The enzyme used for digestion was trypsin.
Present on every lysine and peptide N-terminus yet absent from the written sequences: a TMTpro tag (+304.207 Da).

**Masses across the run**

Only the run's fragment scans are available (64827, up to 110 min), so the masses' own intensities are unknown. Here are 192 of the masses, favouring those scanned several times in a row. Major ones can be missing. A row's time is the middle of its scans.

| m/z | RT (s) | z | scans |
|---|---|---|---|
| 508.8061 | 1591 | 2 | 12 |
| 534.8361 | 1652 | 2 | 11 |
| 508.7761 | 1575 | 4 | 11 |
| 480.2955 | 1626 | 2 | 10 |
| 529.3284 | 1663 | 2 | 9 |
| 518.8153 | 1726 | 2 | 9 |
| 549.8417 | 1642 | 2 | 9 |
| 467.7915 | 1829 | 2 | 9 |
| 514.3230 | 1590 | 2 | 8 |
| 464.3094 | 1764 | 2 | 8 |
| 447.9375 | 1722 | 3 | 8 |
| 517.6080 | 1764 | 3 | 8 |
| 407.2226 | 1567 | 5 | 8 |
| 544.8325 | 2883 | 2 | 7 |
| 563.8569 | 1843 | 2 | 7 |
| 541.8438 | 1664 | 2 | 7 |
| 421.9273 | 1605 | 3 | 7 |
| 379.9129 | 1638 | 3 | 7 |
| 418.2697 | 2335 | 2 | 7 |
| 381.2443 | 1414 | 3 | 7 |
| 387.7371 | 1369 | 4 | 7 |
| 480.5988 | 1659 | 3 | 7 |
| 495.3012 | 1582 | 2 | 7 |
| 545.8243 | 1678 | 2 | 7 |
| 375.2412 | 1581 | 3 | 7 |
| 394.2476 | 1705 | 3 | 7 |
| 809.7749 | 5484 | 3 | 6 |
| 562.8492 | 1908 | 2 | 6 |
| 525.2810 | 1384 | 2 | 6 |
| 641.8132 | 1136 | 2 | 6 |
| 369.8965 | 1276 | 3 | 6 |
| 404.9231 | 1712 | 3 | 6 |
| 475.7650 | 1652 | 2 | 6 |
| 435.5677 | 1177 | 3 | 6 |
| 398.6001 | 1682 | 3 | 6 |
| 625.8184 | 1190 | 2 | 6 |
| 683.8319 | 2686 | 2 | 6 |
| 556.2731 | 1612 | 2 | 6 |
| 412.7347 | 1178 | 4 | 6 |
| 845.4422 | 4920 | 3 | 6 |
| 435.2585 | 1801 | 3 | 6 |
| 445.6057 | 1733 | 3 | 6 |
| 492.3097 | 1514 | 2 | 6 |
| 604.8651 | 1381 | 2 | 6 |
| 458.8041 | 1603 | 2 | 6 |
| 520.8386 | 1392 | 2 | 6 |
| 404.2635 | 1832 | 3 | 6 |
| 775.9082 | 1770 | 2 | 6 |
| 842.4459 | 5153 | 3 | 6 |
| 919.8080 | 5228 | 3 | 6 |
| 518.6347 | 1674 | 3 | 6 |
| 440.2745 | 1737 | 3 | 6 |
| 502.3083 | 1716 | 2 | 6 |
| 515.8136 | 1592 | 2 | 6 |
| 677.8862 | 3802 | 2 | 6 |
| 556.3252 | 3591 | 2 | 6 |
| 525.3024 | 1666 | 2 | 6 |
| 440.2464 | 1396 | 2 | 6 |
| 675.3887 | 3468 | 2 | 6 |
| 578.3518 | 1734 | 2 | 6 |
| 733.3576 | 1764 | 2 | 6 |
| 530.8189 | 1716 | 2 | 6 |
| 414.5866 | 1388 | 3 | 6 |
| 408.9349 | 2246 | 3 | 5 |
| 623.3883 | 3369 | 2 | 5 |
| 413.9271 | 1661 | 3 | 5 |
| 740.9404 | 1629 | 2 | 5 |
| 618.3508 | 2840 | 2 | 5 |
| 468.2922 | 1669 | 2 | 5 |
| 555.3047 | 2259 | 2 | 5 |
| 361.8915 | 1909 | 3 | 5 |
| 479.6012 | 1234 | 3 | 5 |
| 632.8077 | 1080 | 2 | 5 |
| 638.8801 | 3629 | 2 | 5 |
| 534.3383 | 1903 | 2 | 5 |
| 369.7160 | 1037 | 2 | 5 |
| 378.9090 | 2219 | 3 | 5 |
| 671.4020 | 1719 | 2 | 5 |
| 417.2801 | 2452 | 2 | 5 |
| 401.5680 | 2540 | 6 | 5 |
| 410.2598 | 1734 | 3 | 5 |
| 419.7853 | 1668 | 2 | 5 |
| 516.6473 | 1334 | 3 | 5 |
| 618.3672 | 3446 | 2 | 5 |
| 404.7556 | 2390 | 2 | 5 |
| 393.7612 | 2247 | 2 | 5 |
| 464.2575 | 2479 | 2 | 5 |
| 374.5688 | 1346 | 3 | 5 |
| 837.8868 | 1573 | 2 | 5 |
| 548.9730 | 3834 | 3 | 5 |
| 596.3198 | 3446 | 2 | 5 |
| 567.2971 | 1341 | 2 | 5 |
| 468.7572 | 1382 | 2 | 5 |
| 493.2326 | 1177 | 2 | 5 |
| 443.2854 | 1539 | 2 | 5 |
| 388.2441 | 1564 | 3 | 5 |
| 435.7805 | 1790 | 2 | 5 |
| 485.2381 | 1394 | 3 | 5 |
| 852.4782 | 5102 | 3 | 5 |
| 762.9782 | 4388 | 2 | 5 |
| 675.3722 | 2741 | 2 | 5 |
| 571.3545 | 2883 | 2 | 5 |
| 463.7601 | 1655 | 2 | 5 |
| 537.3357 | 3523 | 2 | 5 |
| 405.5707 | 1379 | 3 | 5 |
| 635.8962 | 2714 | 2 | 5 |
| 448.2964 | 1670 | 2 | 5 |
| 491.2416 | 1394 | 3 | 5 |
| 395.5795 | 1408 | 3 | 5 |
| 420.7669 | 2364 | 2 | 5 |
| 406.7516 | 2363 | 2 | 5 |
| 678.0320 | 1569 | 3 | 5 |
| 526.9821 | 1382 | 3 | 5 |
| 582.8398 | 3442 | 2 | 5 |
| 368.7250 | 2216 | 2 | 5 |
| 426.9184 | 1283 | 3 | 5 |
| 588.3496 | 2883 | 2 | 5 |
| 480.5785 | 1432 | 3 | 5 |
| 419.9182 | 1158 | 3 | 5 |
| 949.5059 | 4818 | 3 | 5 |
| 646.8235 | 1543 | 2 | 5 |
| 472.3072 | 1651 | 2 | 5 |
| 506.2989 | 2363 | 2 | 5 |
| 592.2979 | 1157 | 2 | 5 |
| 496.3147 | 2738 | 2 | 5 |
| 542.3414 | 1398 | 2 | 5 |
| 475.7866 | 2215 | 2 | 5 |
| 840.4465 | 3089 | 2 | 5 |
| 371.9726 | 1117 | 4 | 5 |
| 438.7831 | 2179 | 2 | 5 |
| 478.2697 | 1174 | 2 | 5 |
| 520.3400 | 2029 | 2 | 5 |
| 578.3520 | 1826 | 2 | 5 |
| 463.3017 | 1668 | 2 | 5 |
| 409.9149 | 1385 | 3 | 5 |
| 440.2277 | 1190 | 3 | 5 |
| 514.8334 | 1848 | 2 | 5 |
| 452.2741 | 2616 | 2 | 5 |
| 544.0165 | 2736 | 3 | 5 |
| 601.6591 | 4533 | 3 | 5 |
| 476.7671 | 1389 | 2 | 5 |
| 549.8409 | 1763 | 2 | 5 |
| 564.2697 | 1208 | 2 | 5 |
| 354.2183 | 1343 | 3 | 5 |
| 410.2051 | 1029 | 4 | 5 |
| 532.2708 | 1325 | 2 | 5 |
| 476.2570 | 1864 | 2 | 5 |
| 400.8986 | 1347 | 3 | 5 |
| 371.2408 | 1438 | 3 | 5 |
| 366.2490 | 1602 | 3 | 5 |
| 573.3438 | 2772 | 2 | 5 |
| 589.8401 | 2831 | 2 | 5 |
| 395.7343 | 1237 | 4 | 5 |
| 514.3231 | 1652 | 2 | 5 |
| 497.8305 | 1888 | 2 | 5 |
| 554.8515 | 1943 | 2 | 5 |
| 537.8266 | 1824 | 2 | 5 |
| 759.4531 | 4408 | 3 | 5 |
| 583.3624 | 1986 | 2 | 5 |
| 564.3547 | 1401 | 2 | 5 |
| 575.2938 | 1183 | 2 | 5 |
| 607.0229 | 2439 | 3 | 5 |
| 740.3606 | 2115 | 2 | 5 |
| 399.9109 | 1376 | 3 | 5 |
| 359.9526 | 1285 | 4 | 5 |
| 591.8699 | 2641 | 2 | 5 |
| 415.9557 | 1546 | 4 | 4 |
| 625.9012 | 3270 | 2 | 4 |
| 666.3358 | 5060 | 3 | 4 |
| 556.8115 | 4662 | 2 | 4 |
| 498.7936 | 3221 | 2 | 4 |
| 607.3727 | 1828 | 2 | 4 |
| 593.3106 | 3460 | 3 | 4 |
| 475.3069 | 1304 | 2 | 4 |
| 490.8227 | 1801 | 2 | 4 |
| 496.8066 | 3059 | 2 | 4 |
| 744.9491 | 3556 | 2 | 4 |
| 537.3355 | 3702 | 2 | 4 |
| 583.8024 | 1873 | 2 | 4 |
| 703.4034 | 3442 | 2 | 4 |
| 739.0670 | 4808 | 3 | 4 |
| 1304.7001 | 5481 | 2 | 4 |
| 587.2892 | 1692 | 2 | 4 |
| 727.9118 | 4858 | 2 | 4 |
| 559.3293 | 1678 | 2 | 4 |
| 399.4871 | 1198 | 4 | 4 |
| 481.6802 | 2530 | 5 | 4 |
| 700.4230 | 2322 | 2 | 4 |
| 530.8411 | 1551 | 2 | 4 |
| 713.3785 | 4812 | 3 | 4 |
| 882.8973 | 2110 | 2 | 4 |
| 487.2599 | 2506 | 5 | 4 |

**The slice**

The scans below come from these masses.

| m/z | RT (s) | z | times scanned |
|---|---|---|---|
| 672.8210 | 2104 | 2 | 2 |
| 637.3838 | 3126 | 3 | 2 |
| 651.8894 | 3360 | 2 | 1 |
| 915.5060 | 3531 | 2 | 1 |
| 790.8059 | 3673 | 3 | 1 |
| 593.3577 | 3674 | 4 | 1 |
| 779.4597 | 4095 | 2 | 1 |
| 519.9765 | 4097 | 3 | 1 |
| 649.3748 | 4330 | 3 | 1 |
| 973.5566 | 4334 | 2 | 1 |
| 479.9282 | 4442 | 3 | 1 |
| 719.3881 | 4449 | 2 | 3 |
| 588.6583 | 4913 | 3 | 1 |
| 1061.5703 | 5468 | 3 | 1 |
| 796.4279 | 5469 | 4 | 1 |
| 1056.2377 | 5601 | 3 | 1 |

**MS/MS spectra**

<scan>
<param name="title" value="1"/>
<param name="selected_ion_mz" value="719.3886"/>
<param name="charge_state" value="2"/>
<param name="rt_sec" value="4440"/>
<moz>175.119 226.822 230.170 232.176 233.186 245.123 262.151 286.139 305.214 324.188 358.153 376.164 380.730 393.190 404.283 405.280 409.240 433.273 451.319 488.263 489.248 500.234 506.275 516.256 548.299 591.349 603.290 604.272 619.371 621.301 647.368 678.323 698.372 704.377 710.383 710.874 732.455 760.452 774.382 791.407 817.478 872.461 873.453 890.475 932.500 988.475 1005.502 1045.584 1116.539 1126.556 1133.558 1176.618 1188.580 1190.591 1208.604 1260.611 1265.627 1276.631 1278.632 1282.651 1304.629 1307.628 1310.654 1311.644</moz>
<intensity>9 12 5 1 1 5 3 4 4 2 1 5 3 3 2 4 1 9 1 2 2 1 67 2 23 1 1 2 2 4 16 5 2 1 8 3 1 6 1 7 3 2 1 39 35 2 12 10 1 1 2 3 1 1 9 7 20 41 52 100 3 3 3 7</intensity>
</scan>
Ranking:
#1 QDVLGDLMSR, 0.99
Annotation: 175.119 -> y1; 245.123 -> y2-NH3; 262.151 -> y2; 286.139 -> int(LGD); 305.214 -> cleaved tag; 376.164 -> y3-NH3; 393.190 -> y3; 405.280 -> a1; 433.273 -> b1; 488.263 -> y4-H2O; 489.248 -> y4-NH3; 506.275 -> y4; 548.299 -> b2; 603.290 -> y5-H2O; 604.272 -> y5-NH3; 619.371 -> a3; 621.301 -> y5; 647.368 -> b3; 678.323 -> y6; 710.383 -> prec-H2O++; 710.874 -> prec-NH3++; 732.455 -> a4; 760.452 -> b4; 774.382 -> y7-NH3; 791.407 -> y7; 817.478 -> b5; 872.461 -> y8-H2O; 873.453 -> y8-NH3; 890.475 -> y8; 932.500 -> b6; 988.475 -> y9-NH3; 1005.502 -> y9; 1045.584 -> b7; 1176.618 -> b8

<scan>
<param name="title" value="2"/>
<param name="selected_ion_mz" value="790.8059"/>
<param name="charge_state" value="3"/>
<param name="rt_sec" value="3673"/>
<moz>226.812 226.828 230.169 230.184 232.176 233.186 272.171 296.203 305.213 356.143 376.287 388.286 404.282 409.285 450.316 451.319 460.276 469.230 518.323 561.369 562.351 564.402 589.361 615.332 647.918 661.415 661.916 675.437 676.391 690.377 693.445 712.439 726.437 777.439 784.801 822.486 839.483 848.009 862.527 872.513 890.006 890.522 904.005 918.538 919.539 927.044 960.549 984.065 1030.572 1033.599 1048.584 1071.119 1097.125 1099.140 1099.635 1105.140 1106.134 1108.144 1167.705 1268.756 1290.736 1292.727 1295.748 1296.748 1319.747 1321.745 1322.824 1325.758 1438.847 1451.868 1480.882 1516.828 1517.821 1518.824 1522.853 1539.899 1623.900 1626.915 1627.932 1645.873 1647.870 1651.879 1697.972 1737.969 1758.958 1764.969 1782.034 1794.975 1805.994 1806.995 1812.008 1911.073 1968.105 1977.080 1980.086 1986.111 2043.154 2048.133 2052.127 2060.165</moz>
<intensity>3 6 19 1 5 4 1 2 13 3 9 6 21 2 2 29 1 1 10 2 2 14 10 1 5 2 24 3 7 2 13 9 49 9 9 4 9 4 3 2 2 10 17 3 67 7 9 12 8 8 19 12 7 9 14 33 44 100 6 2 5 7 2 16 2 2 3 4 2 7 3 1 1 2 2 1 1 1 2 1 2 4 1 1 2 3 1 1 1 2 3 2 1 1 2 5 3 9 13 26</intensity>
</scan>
Ranking:
#1 VNASTLKEPEEIK, 0.99
Annotation: 305.213 -> cleaved tag; 356.143 -> int(EPE); 376.287 -> a1; 404.282 -> b1; 451.319 -> y1; 460.276 -> y5++; 469.230 -> int(PEEI); 518.323 -> b2; 561.369 -> a3; 562.351 -> int(KE); 564.402 -> y2; 589.361 -> b3; 661.916 -> b7++; 675.437 -> y3-H2O; 676.391 -> b4; 693.445 -> y3; 726.437 -> b8++; 777.439 -> b5; 784.801 -> prec-H2O+++; 822.486 -> y4; 839.483 -> b10++; 848.009 -> y9++; 862.527 -> a6; 872.513 -> b6-H2O; 890.522 -> b6; 904.005 -> b11++; 918.538 -> y11-NH3++; 919.539 -> y5; 927.044 -> y11++; 960.549 -> b12++; 984.065 -> y12++; 1030.572 -> y6-H2O; 1048.584 -> y6; 1322.824 -> b7; 1451.868 -> b8; 1480.882 -> y7; 1782.034 -> y10; 1806.995 -> b11

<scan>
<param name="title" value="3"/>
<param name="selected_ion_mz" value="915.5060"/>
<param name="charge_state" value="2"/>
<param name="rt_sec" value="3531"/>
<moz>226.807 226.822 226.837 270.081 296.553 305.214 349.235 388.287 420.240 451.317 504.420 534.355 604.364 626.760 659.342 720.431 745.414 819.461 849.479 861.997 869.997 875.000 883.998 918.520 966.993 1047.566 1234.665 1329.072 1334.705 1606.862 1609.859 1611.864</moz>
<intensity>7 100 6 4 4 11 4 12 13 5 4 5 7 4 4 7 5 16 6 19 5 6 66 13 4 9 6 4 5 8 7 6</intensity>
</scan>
Ranking: no reliable match

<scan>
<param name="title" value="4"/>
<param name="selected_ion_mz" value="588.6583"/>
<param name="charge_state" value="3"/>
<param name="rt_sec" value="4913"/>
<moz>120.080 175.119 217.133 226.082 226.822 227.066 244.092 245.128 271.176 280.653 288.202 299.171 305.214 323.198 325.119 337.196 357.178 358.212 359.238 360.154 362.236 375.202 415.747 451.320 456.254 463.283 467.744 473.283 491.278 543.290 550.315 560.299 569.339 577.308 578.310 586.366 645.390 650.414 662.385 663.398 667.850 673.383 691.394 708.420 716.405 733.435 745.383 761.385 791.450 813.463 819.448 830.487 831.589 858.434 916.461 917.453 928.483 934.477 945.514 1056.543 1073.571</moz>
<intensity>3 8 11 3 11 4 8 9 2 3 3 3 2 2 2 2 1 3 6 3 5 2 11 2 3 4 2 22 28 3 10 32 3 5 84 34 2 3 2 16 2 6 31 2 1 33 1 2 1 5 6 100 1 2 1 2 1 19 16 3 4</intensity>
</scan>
Ranking:
#1 GQ[+0.9840]SLQDPFLNALR, 0.99
Annotation: 120.080 -> imm(F); 175.119 -> y1; 217.133 -> int(PF-CO); 244.092 -> int(QD); 245.128 -> int(PF); 271.176 -> y2-NH3; 288.202 -> y2; 299.171 -> int(LNA); 305.214 -> cleaved tag; 357.178 -> int(LQD); 358.212 -> int(PFL); 359.238 -> y3; 360.154 -> int(DPF); 362.236 -> b1; 375.202 -> int(FLN); 415.747 -> y7++; 456.254 -> y4-NH3; 463.283 -> a2; 473.283 -> y4; 491.278 -> b2; 543.290 -> int(PFLNA); 550.315 -> a3; 560.299 -> b3-H2O; 569.339 -> y5-NH3; 578.310 -> b3; 586.366 -> y5; 663.398 -> a4; 673.383 -> b4-H2O; 691.394 -> b4; 716.405 -> y6-NH3; 733.435 -> y6; 813.463 -> y7-NH3; 819.448 -> b5; 830.487 -> y7; 916.461 -> b6-H2O; 917.453 -> b6-NH3; 928.483 -> y8-NH3; 934.477 -> b6; 945.514 -> y8; 1056.543 -> y9-NH3; 1073.571 -> y9

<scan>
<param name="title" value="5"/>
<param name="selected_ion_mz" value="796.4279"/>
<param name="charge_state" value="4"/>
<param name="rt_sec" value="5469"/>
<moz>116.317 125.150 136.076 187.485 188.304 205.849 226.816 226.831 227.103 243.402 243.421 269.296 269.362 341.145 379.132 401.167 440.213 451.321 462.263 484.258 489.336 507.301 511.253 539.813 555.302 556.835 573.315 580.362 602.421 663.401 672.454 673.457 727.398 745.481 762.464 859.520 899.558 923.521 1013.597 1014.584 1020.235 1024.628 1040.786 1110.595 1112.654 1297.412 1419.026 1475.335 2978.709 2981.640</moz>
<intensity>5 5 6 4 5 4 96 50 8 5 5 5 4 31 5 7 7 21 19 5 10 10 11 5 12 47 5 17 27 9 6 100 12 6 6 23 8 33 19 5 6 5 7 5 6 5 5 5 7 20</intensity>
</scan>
Ranking:
#1 LAIAPENVAYVGDDLIDWPVM[+15.9949]EK, 0.99
Annotation: 136.076 -> imm(Y); 341.145 -> int(PEN); 401.167 -> int(GDDL); 440.213 -> int(PENV); 451.321 -> y1; 462.263 -> y5++; 489.336 -> b2; 511.253 -> int(PENVA); 555.302 -> y6++; 580.362 -> y2; 602.421 -> b3; 663.401 -> y3-CH4SO; 673.457 -> b4; 727.398 -> y3; 762.464 -> y4-CH4SO; 859.520 -> y5-CH4SO; 899.558 -> b6; 923.521 -> y5; 1013.597 -> b7; 1112.654 -> b8

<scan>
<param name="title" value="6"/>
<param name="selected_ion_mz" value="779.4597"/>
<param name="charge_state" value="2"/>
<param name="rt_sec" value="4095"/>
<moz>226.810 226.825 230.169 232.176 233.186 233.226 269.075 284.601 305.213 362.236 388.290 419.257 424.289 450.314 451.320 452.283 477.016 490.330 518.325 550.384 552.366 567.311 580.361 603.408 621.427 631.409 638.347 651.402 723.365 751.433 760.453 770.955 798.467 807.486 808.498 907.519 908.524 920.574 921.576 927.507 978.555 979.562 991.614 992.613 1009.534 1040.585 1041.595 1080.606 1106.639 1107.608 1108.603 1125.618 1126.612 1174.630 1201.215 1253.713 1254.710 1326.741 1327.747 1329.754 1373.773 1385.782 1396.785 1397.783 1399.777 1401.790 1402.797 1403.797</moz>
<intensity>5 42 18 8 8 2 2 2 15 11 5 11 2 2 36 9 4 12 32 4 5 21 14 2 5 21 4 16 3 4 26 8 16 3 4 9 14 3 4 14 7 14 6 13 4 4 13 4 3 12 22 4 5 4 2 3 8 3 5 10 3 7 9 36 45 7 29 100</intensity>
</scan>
Ranking:
#1 GGVIEFAEK, 0.99
Annotation: 305.213 -> cleaved tag; 362.236 -> b1; 419.257 -> b2; 451.320 -> y1; 490.330 -> a3; 518.325 -> b3; 580.361 -> y2; 631.409 -> b4; 651.402 -> y3; 760.453 -> b5; 798.467 -> y4; 907.519 -> b6; 927.507 -> y5; 978.555 -> b7; 1040.585 -> y6; 1107.608 -> b8

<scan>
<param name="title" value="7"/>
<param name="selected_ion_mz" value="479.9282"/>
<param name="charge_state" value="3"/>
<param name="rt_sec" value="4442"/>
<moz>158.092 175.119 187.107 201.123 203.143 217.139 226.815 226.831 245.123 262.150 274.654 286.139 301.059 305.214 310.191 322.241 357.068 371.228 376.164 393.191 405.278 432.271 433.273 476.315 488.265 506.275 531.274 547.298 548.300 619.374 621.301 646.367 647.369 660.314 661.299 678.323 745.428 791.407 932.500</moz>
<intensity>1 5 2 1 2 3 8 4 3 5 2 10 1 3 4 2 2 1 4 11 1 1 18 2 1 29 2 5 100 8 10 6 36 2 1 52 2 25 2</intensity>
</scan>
The same neutral mass as scan 1, in a different charge state and at about the same time. Recurring here: scan 1's b6, y1, y2, y3, y4, y5, y6 and y7.
Ranking:
#1 QDVLGDLMSR, 0.99
Annotation: 158.092 -> y1-NH3; 175.119 -> y1; 245.123 -> y2-NH3; 262.150 -> y2; 286.139 -> int(LGD); 305.214 -> cleaved tag; 376.164 -> y3-NH3; 393.191 -> y3; 405.278 -> a1; 433.273 -> b1; 488.265 -> y4-H2O; 506.275 -> y4; 531.274 -> b2-NH3; 548.300 -> b2; 619.374 -> a3; 621.301 -> y5; 647.369 -> b3; 660.314 -> y6-H2O; 661.299 -> y6-NH3; 678.323 -> y6; 791.407 -> y7; 932.500 -> b6

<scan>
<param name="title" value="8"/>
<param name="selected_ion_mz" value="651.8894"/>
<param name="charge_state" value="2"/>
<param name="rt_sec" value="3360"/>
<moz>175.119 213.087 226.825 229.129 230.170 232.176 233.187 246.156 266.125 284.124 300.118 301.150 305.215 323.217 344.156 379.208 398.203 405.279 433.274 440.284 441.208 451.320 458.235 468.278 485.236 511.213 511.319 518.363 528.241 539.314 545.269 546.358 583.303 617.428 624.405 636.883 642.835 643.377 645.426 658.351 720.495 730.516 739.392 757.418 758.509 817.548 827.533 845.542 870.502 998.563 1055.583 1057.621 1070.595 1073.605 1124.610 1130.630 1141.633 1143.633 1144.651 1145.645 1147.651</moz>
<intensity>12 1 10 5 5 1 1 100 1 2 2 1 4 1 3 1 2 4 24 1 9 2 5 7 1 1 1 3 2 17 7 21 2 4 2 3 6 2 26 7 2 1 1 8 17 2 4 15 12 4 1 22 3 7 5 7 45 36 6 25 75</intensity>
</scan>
Ranking:
#1 QLVLSPDAR, 0.99
Annotation: 175.119 -> y1; 213.087 -> int(PD); 229.129 -> y2-NH3; 246.156 -> y2; 284.124 -> int(PDA); 300.118 -> int(SPD); 305.215 -> cleaved tag; 344.156 -> y3-NH3; 405.279 -> a1; 433.274 -> b1; 441.208 -> y4-NH3; 458.235 -> y4; 518.363 -> a2; 528.241 -> y5-NH3; 545.269 -> y5; 546.358 -> b2; 617.428 -> a3; 643.377 -> prec-NH3++; 645.426 -> b3; 658.351 -> y6; 730.516 -> a4; 757.418 -> y7; 758.509 -> b4; 817.548 -> a5; 827.533 -> b5-H2O; 845.542 -> b5; 870.502 -> y8; 1057.621 -> b7

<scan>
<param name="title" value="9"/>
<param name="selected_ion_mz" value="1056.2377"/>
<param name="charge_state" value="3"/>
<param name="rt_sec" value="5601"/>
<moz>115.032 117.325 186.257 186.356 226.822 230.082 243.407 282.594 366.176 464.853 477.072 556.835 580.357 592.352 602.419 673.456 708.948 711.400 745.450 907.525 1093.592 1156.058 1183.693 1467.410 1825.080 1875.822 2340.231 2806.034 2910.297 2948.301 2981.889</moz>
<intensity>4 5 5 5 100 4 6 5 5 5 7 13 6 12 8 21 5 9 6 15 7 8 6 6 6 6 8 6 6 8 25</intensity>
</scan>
Relative to scan 5, this peptide measures about 15.99 Da lighter. Shared peaks include scan 5's b3, b4 and y2. Moved by the same mass: that scan's y3 to 711.400, y5 to 907.525.
Ranking:
#1 LAIAPENVAYVGDDLIDWPVMEK, 0.90
Annotation: 580.357 -> y2; 602.419 -> b3; 673.456 -> b4; 711.400 -> y3; 907.525 -> y5; 1093.592 -> y6; 1183.693 -> b9; 2340.231 -> b19-NH3

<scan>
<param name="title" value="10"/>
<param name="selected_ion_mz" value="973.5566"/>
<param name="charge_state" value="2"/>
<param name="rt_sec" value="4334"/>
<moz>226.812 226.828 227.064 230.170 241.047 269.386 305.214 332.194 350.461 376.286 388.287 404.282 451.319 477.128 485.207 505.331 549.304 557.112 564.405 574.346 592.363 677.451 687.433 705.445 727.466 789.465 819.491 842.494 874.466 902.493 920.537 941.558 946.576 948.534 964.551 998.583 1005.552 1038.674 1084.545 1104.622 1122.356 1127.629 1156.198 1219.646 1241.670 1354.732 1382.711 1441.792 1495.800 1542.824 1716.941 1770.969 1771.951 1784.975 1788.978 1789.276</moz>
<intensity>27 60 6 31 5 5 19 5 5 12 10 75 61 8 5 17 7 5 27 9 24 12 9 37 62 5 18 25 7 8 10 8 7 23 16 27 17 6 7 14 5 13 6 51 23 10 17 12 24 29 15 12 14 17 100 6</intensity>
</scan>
Ranking:
#1 VTSINEGVDYLK, 0.99
Annotation: 305.214 -> cleaved tag; 376.286 -> a1; 404.282 -> b1; 451.319 -> y1; 505.331 -> b2; 564.405 -> y2; 574.346 -> b3-H2O; 592.363 -> b3; 677.451 -> a4; 687.433 -> b4-H2O; 705.445 -> b4; 727.466 -> y3; 819.491 -> b5; 842.494 -> y4; 920.537 -> a6; 941.558 -> y5; 948.534 -> b6; 964.551 -> prec-H2O++; 998.583 -> y6; 1005.552 -> b7; 1104.622 -> b8; 1127.629 -> y7; 1219.646 -> b9; 1241.670 -> y8; 1382.711 -> b10; 1441.792 -> y10; 1495.800 -> b11; 1542.824 -> y11

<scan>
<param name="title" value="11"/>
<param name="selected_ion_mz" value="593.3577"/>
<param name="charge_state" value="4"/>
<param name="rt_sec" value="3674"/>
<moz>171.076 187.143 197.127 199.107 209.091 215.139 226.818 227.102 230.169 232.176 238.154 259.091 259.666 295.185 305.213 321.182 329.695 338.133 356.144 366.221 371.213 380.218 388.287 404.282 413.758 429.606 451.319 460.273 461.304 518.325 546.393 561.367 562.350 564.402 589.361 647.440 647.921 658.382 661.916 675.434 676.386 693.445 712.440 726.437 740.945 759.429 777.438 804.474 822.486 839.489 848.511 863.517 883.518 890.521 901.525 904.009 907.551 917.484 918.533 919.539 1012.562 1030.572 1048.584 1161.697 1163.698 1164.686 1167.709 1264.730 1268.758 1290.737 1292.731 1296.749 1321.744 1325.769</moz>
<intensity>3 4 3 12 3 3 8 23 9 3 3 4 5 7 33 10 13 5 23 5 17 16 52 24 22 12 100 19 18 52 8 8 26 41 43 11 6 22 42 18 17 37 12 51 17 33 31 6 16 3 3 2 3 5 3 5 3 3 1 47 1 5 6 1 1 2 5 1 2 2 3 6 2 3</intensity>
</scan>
The same neutral mass as scan 2, in a different charge state and at about the same time. The peaks in common include scan 2's b11++, y1, y2, y3, y4, y5, y5++ and y6.
Ranking:
#1 VNASTLKEPEEIK, 0.99
Annotation: 187.143 -> int(TL-CO); 197.127 -> int(TL-H2O); 199.107 -> int(EP-CO); 209.091 -> int(EP-H2O); 215.139 -> int(TL); 227.102 -> int(EP); 259.091 -> int(EE); 305.213 -> cleaved tag; 338.133 -> int(EPE-H2O); 356.144 -> int(EPE); 404.282 -> b1; 451.319 -> y1; 460.273 -> y5++; 518.325 -> b2; 546.393 -> y2-H2O; 561.367 -> a3; 562.350 -> int(KE); 564.402 -> y2; 589.361 -> b3; 647.440 -> int(TLK); 658.382 -> b4-H2O; 661.916 -> b7++; 675.434 -> y3-H2O; 676.386 -> b4; 693.445 -> y3; 726.437 -> b8++; 740.945 -> y7++; 759.429 -> b5-H2O; 777.438 -> b5; 804.474 -> y4-H2O; 822.486 -> y4; 839.489 -> b10++; 890.521 -> b6; 901.525 -> y5-H2O; 904.009 -> b11++; 918.533 -> y11-NH3++; 919.539 -> y5; 1030.572 -> y6-H2O; 1048.584 -> y6

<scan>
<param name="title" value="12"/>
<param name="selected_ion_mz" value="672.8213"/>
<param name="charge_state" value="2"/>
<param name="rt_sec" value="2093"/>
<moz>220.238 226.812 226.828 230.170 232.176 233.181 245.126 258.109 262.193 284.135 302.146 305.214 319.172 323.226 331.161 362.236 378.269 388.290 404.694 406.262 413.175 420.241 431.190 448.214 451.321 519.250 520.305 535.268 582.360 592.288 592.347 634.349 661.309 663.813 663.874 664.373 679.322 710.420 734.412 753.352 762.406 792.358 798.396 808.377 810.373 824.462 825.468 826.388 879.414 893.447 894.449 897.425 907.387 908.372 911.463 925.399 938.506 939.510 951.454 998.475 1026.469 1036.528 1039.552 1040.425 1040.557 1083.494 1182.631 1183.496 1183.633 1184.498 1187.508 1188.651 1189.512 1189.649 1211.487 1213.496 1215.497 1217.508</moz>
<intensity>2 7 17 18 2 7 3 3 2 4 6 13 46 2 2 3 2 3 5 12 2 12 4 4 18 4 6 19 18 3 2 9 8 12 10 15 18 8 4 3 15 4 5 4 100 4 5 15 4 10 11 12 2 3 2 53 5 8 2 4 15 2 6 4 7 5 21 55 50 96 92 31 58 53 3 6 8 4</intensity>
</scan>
Ranking:
#1 DDGSFAEGSR, 0.99
Annotation: 245.126 -> y2-NH3; 258.109 -> int(AEG); 302.146 -> y3-NH3; 305.214 -> cleaved tag; 319.172 -> y3; 420.241 -> b1; 431.190 -> y4-NH3; 448.214 -> y4; 519.250 -> y5; 535.268 -> b2; 592.288 -> b3; 661.309 -> b4-H2O; 663.813 -> prec-H2O++; 679.322 -> b4; 753.352 -> y7; 792.358 -> y8-H2O; 798.396 -> a5; 808.377 -> b5-H2O; 810.373 -> y8; 826.388 -> b5; 879.414 -> b6-H2O; 897.425 -> b6; 907.387 -> y9-H2O; 908.372 -> y9-NH3; 925.399 -> y9; 998.475 -> a7; 1026.469 -> b7; 1083.494 -> b8

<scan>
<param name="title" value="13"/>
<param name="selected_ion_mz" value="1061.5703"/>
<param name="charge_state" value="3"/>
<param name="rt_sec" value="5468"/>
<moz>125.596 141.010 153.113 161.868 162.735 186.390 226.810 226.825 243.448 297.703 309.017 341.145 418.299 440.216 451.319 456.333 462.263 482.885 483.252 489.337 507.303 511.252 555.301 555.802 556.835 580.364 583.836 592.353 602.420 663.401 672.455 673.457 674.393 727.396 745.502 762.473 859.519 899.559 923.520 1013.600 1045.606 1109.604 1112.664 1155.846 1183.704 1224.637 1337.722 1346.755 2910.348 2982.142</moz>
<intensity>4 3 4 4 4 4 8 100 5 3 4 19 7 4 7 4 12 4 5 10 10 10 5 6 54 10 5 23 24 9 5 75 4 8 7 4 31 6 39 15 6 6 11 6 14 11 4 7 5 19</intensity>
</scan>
The same neutral mass as scan 5, in a different charge state and at about the same time. The peaks in common include that scan's b7, b8, y1, y2, y3, y5, y5++ and y6++.
Ranking:
#1 LAIAPENVAYVGDDLIDWPVM[+15.9949]EK, 0.99
Annotation: 341.145 -> int(PEN); 418.299 -> b1; 440.216 -> int(PENV); 451.319 -> y1; 462.263 -> y5++; 489.337 -> b2; 511.252 -> int(PENVA); 555.301 -> y6++; 555.802 -> y6++ isotope; 580.364 -> y2; 602.420 -> b3; 663.401 -> y3-CH4SO; 673.457 -> b4; 727.396 -> y3; 762.473 -> y4-CH4SO; 859.519 -> y5-CH4SO; 899.559 -> b6; 923.520 -> y5; 1013.600 -> b7; 1045.606 -> y6-CH4SO; 1109.604 -> y6; 1112.664 -> b8; 1183.704 -> b9; 1224.637 -> y7; 1337.722 -> y8; 1346.755 -> b10

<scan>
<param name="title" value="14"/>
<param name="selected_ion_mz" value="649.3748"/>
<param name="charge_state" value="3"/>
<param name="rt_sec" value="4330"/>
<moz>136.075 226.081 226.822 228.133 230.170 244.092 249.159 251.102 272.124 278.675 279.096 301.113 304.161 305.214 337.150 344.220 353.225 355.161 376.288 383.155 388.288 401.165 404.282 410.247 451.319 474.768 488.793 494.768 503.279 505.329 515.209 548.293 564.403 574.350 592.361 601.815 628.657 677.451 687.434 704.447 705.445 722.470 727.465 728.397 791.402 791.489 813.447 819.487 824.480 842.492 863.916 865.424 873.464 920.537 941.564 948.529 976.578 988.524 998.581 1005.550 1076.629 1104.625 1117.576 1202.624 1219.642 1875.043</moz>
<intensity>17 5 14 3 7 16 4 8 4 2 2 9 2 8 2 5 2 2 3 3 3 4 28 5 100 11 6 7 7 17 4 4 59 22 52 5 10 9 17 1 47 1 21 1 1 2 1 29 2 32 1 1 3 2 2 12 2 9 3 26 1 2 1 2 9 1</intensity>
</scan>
Same neutral mass as scan 10, in a different charge state and at about the same time. The peaks in common include that scan's b8, b9, y1, y2, y3, y4, y5 and y6.
Ranking:
#1 VTSINEGVDYLK, 0.99
Annotation: 136.075 -> imm(Y); 226.081 -> int(NE-H2O); 228.133 -> int(IN); 244.092 -> int(NE); 251.102 -> int(DY-CO); 272.124 -> int(GVD); 279.096 -> int(DY); 301.113 -> int(NEG); 305.214 -> cleaved tag; 376.288 -> a1; 401.165 -> int(EGVD); 404.282 -> b1; 451.319 -> y1; 505.329 -> b2; 564.403 -> y2; 574.350 -> b3-H2O; 592.361 -> b3; 677.451 -> a4; 687.434 -> b4-H2O; 705.445 -> b4; 727.465 -> y3; 791.489 -> a5; 819.487 -> b5; 824.480 -> y4-H2O; 842.492 -> y4; 920.537 -> a6; 941.564 -> y5; 948.529 -> b6; 988.524 -> b7-NH3; 998.581 -> y6; 1005.550 -> b7; 1076.629 -> a8; 1104.625 -> b8; 1202.624 -> b9-NH3; 1219.642 -> b9

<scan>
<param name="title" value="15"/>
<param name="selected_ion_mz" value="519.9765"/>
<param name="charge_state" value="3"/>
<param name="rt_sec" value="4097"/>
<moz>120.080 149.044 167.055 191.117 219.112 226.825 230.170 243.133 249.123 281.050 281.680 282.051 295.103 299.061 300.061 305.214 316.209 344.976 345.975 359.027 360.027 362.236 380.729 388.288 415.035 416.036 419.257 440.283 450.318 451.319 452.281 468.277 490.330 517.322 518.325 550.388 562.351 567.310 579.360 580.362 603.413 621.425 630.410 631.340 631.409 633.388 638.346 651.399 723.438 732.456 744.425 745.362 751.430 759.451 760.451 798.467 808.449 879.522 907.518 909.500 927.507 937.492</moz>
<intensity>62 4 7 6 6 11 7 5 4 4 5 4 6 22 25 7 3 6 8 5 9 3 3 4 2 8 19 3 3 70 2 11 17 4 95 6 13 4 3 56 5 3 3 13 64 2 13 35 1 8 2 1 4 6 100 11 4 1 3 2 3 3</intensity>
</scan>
The same neutral mass as scan 6, in a different charge state and at about the same time. Shared peaks include that scan's b4, b5, b6, y1, y2, y3, y4 and y5.
Ranking:
#1 GGVIEFAEK, 0.99
Annotation: 120.080 -> imm(F); 191.117 -> int(FA-CO); 219.112 -> int(FA); 243.133 -> int(IE); 281.680 -> y2-H2O++; 305.214 -> cleaved tag; 362.236 -> b1; 419.257 -> b2; 451.319 -> y1; 490.330 -> a3; 518.325 -> b3; 562.351 -> y2-H2O; 580.362 -> y2; 603.413 -> a4; 631.409 -> b4; 633.388 -> y3-H2O; 651.399 -> y3; 732.456 -> a5; 760.451 -> b5; 798.467 -> y4; 879.522 -> a6; 907.518 -> b6; 909.500 -> y5-H2O; 927.507 -> y5

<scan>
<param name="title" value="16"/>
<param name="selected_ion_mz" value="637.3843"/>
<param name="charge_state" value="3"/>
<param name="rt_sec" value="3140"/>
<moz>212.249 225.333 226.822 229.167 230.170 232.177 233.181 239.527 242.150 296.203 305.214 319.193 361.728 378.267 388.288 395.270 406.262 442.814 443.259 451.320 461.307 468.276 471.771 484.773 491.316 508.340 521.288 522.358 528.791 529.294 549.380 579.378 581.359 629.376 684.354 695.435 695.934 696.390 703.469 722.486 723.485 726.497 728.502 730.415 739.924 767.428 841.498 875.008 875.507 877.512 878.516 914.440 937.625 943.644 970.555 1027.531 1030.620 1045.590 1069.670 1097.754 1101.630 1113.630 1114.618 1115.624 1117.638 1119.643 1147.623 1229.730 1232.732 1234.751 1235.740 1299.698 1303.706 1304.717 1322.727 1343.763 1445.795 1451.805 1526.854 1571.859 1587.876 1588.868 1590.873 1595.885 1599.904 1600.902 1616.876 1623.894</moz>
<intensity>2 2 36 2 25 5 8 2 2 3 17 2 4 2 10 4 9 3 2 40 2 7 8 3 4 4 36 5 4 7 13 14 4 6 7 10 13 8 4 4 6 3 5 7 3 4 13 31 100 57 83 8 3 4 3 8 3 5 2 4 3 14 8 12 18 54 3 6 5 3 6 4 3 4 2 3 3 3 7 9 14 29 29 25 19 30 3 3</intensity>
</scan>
Ranking:
#1 TDYETLKK, 0.90
Annotation: 305.214 -> cleaved tag; 378.267 -> a1; 406.262 -> b1; 451.320 -> y1; 521.288 -> b2; 549.380 -> y4++; 684.354 -> b3; 695.435 -> y6++; 695.934 -> y6++ isotope; 730.415 -> b7++; 914.440 -> b5; 1027.531 -> b6; 1097.754 -> y4

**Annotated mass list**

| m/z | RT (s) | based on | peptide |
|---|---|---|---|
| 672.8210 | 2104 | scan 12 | DDGSFAEGSR |
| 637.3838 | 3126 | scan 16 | TDYETLKK |
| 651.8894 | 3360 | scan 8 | QLVLSPDAR |
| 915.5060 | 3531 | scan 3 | unassigned |
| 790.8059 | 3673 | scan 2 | VNASTLKEPEEIK |
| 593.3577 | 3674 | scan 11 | VNASTLKEPEEIK |
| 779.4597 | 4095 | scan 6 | GGVIEFAEK |
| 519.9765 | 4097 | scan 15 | GGVIEFAEK |
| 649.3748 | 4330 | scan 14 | VTSINEGVDYLK |
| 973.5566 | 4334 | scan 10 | VTSINEGVDYLK |
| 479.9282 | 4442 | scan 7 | QDVLGDLMSR |
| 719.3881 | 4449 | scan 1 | QDVLGDLMSR |
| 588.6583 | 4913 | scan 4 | GQ[+0.9840]SLQDPFLNALR |
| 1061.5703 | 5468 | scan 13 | LAIAPENVAYVGDDLIDWPVM[+15.9949]EK |
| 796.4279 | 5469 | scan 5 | LAIAPENVAYVGDDLIDWPVM[+15.9949]EK |
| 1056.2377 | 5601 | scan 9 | LAIAPENVAYVGDDLIDWPVMEK |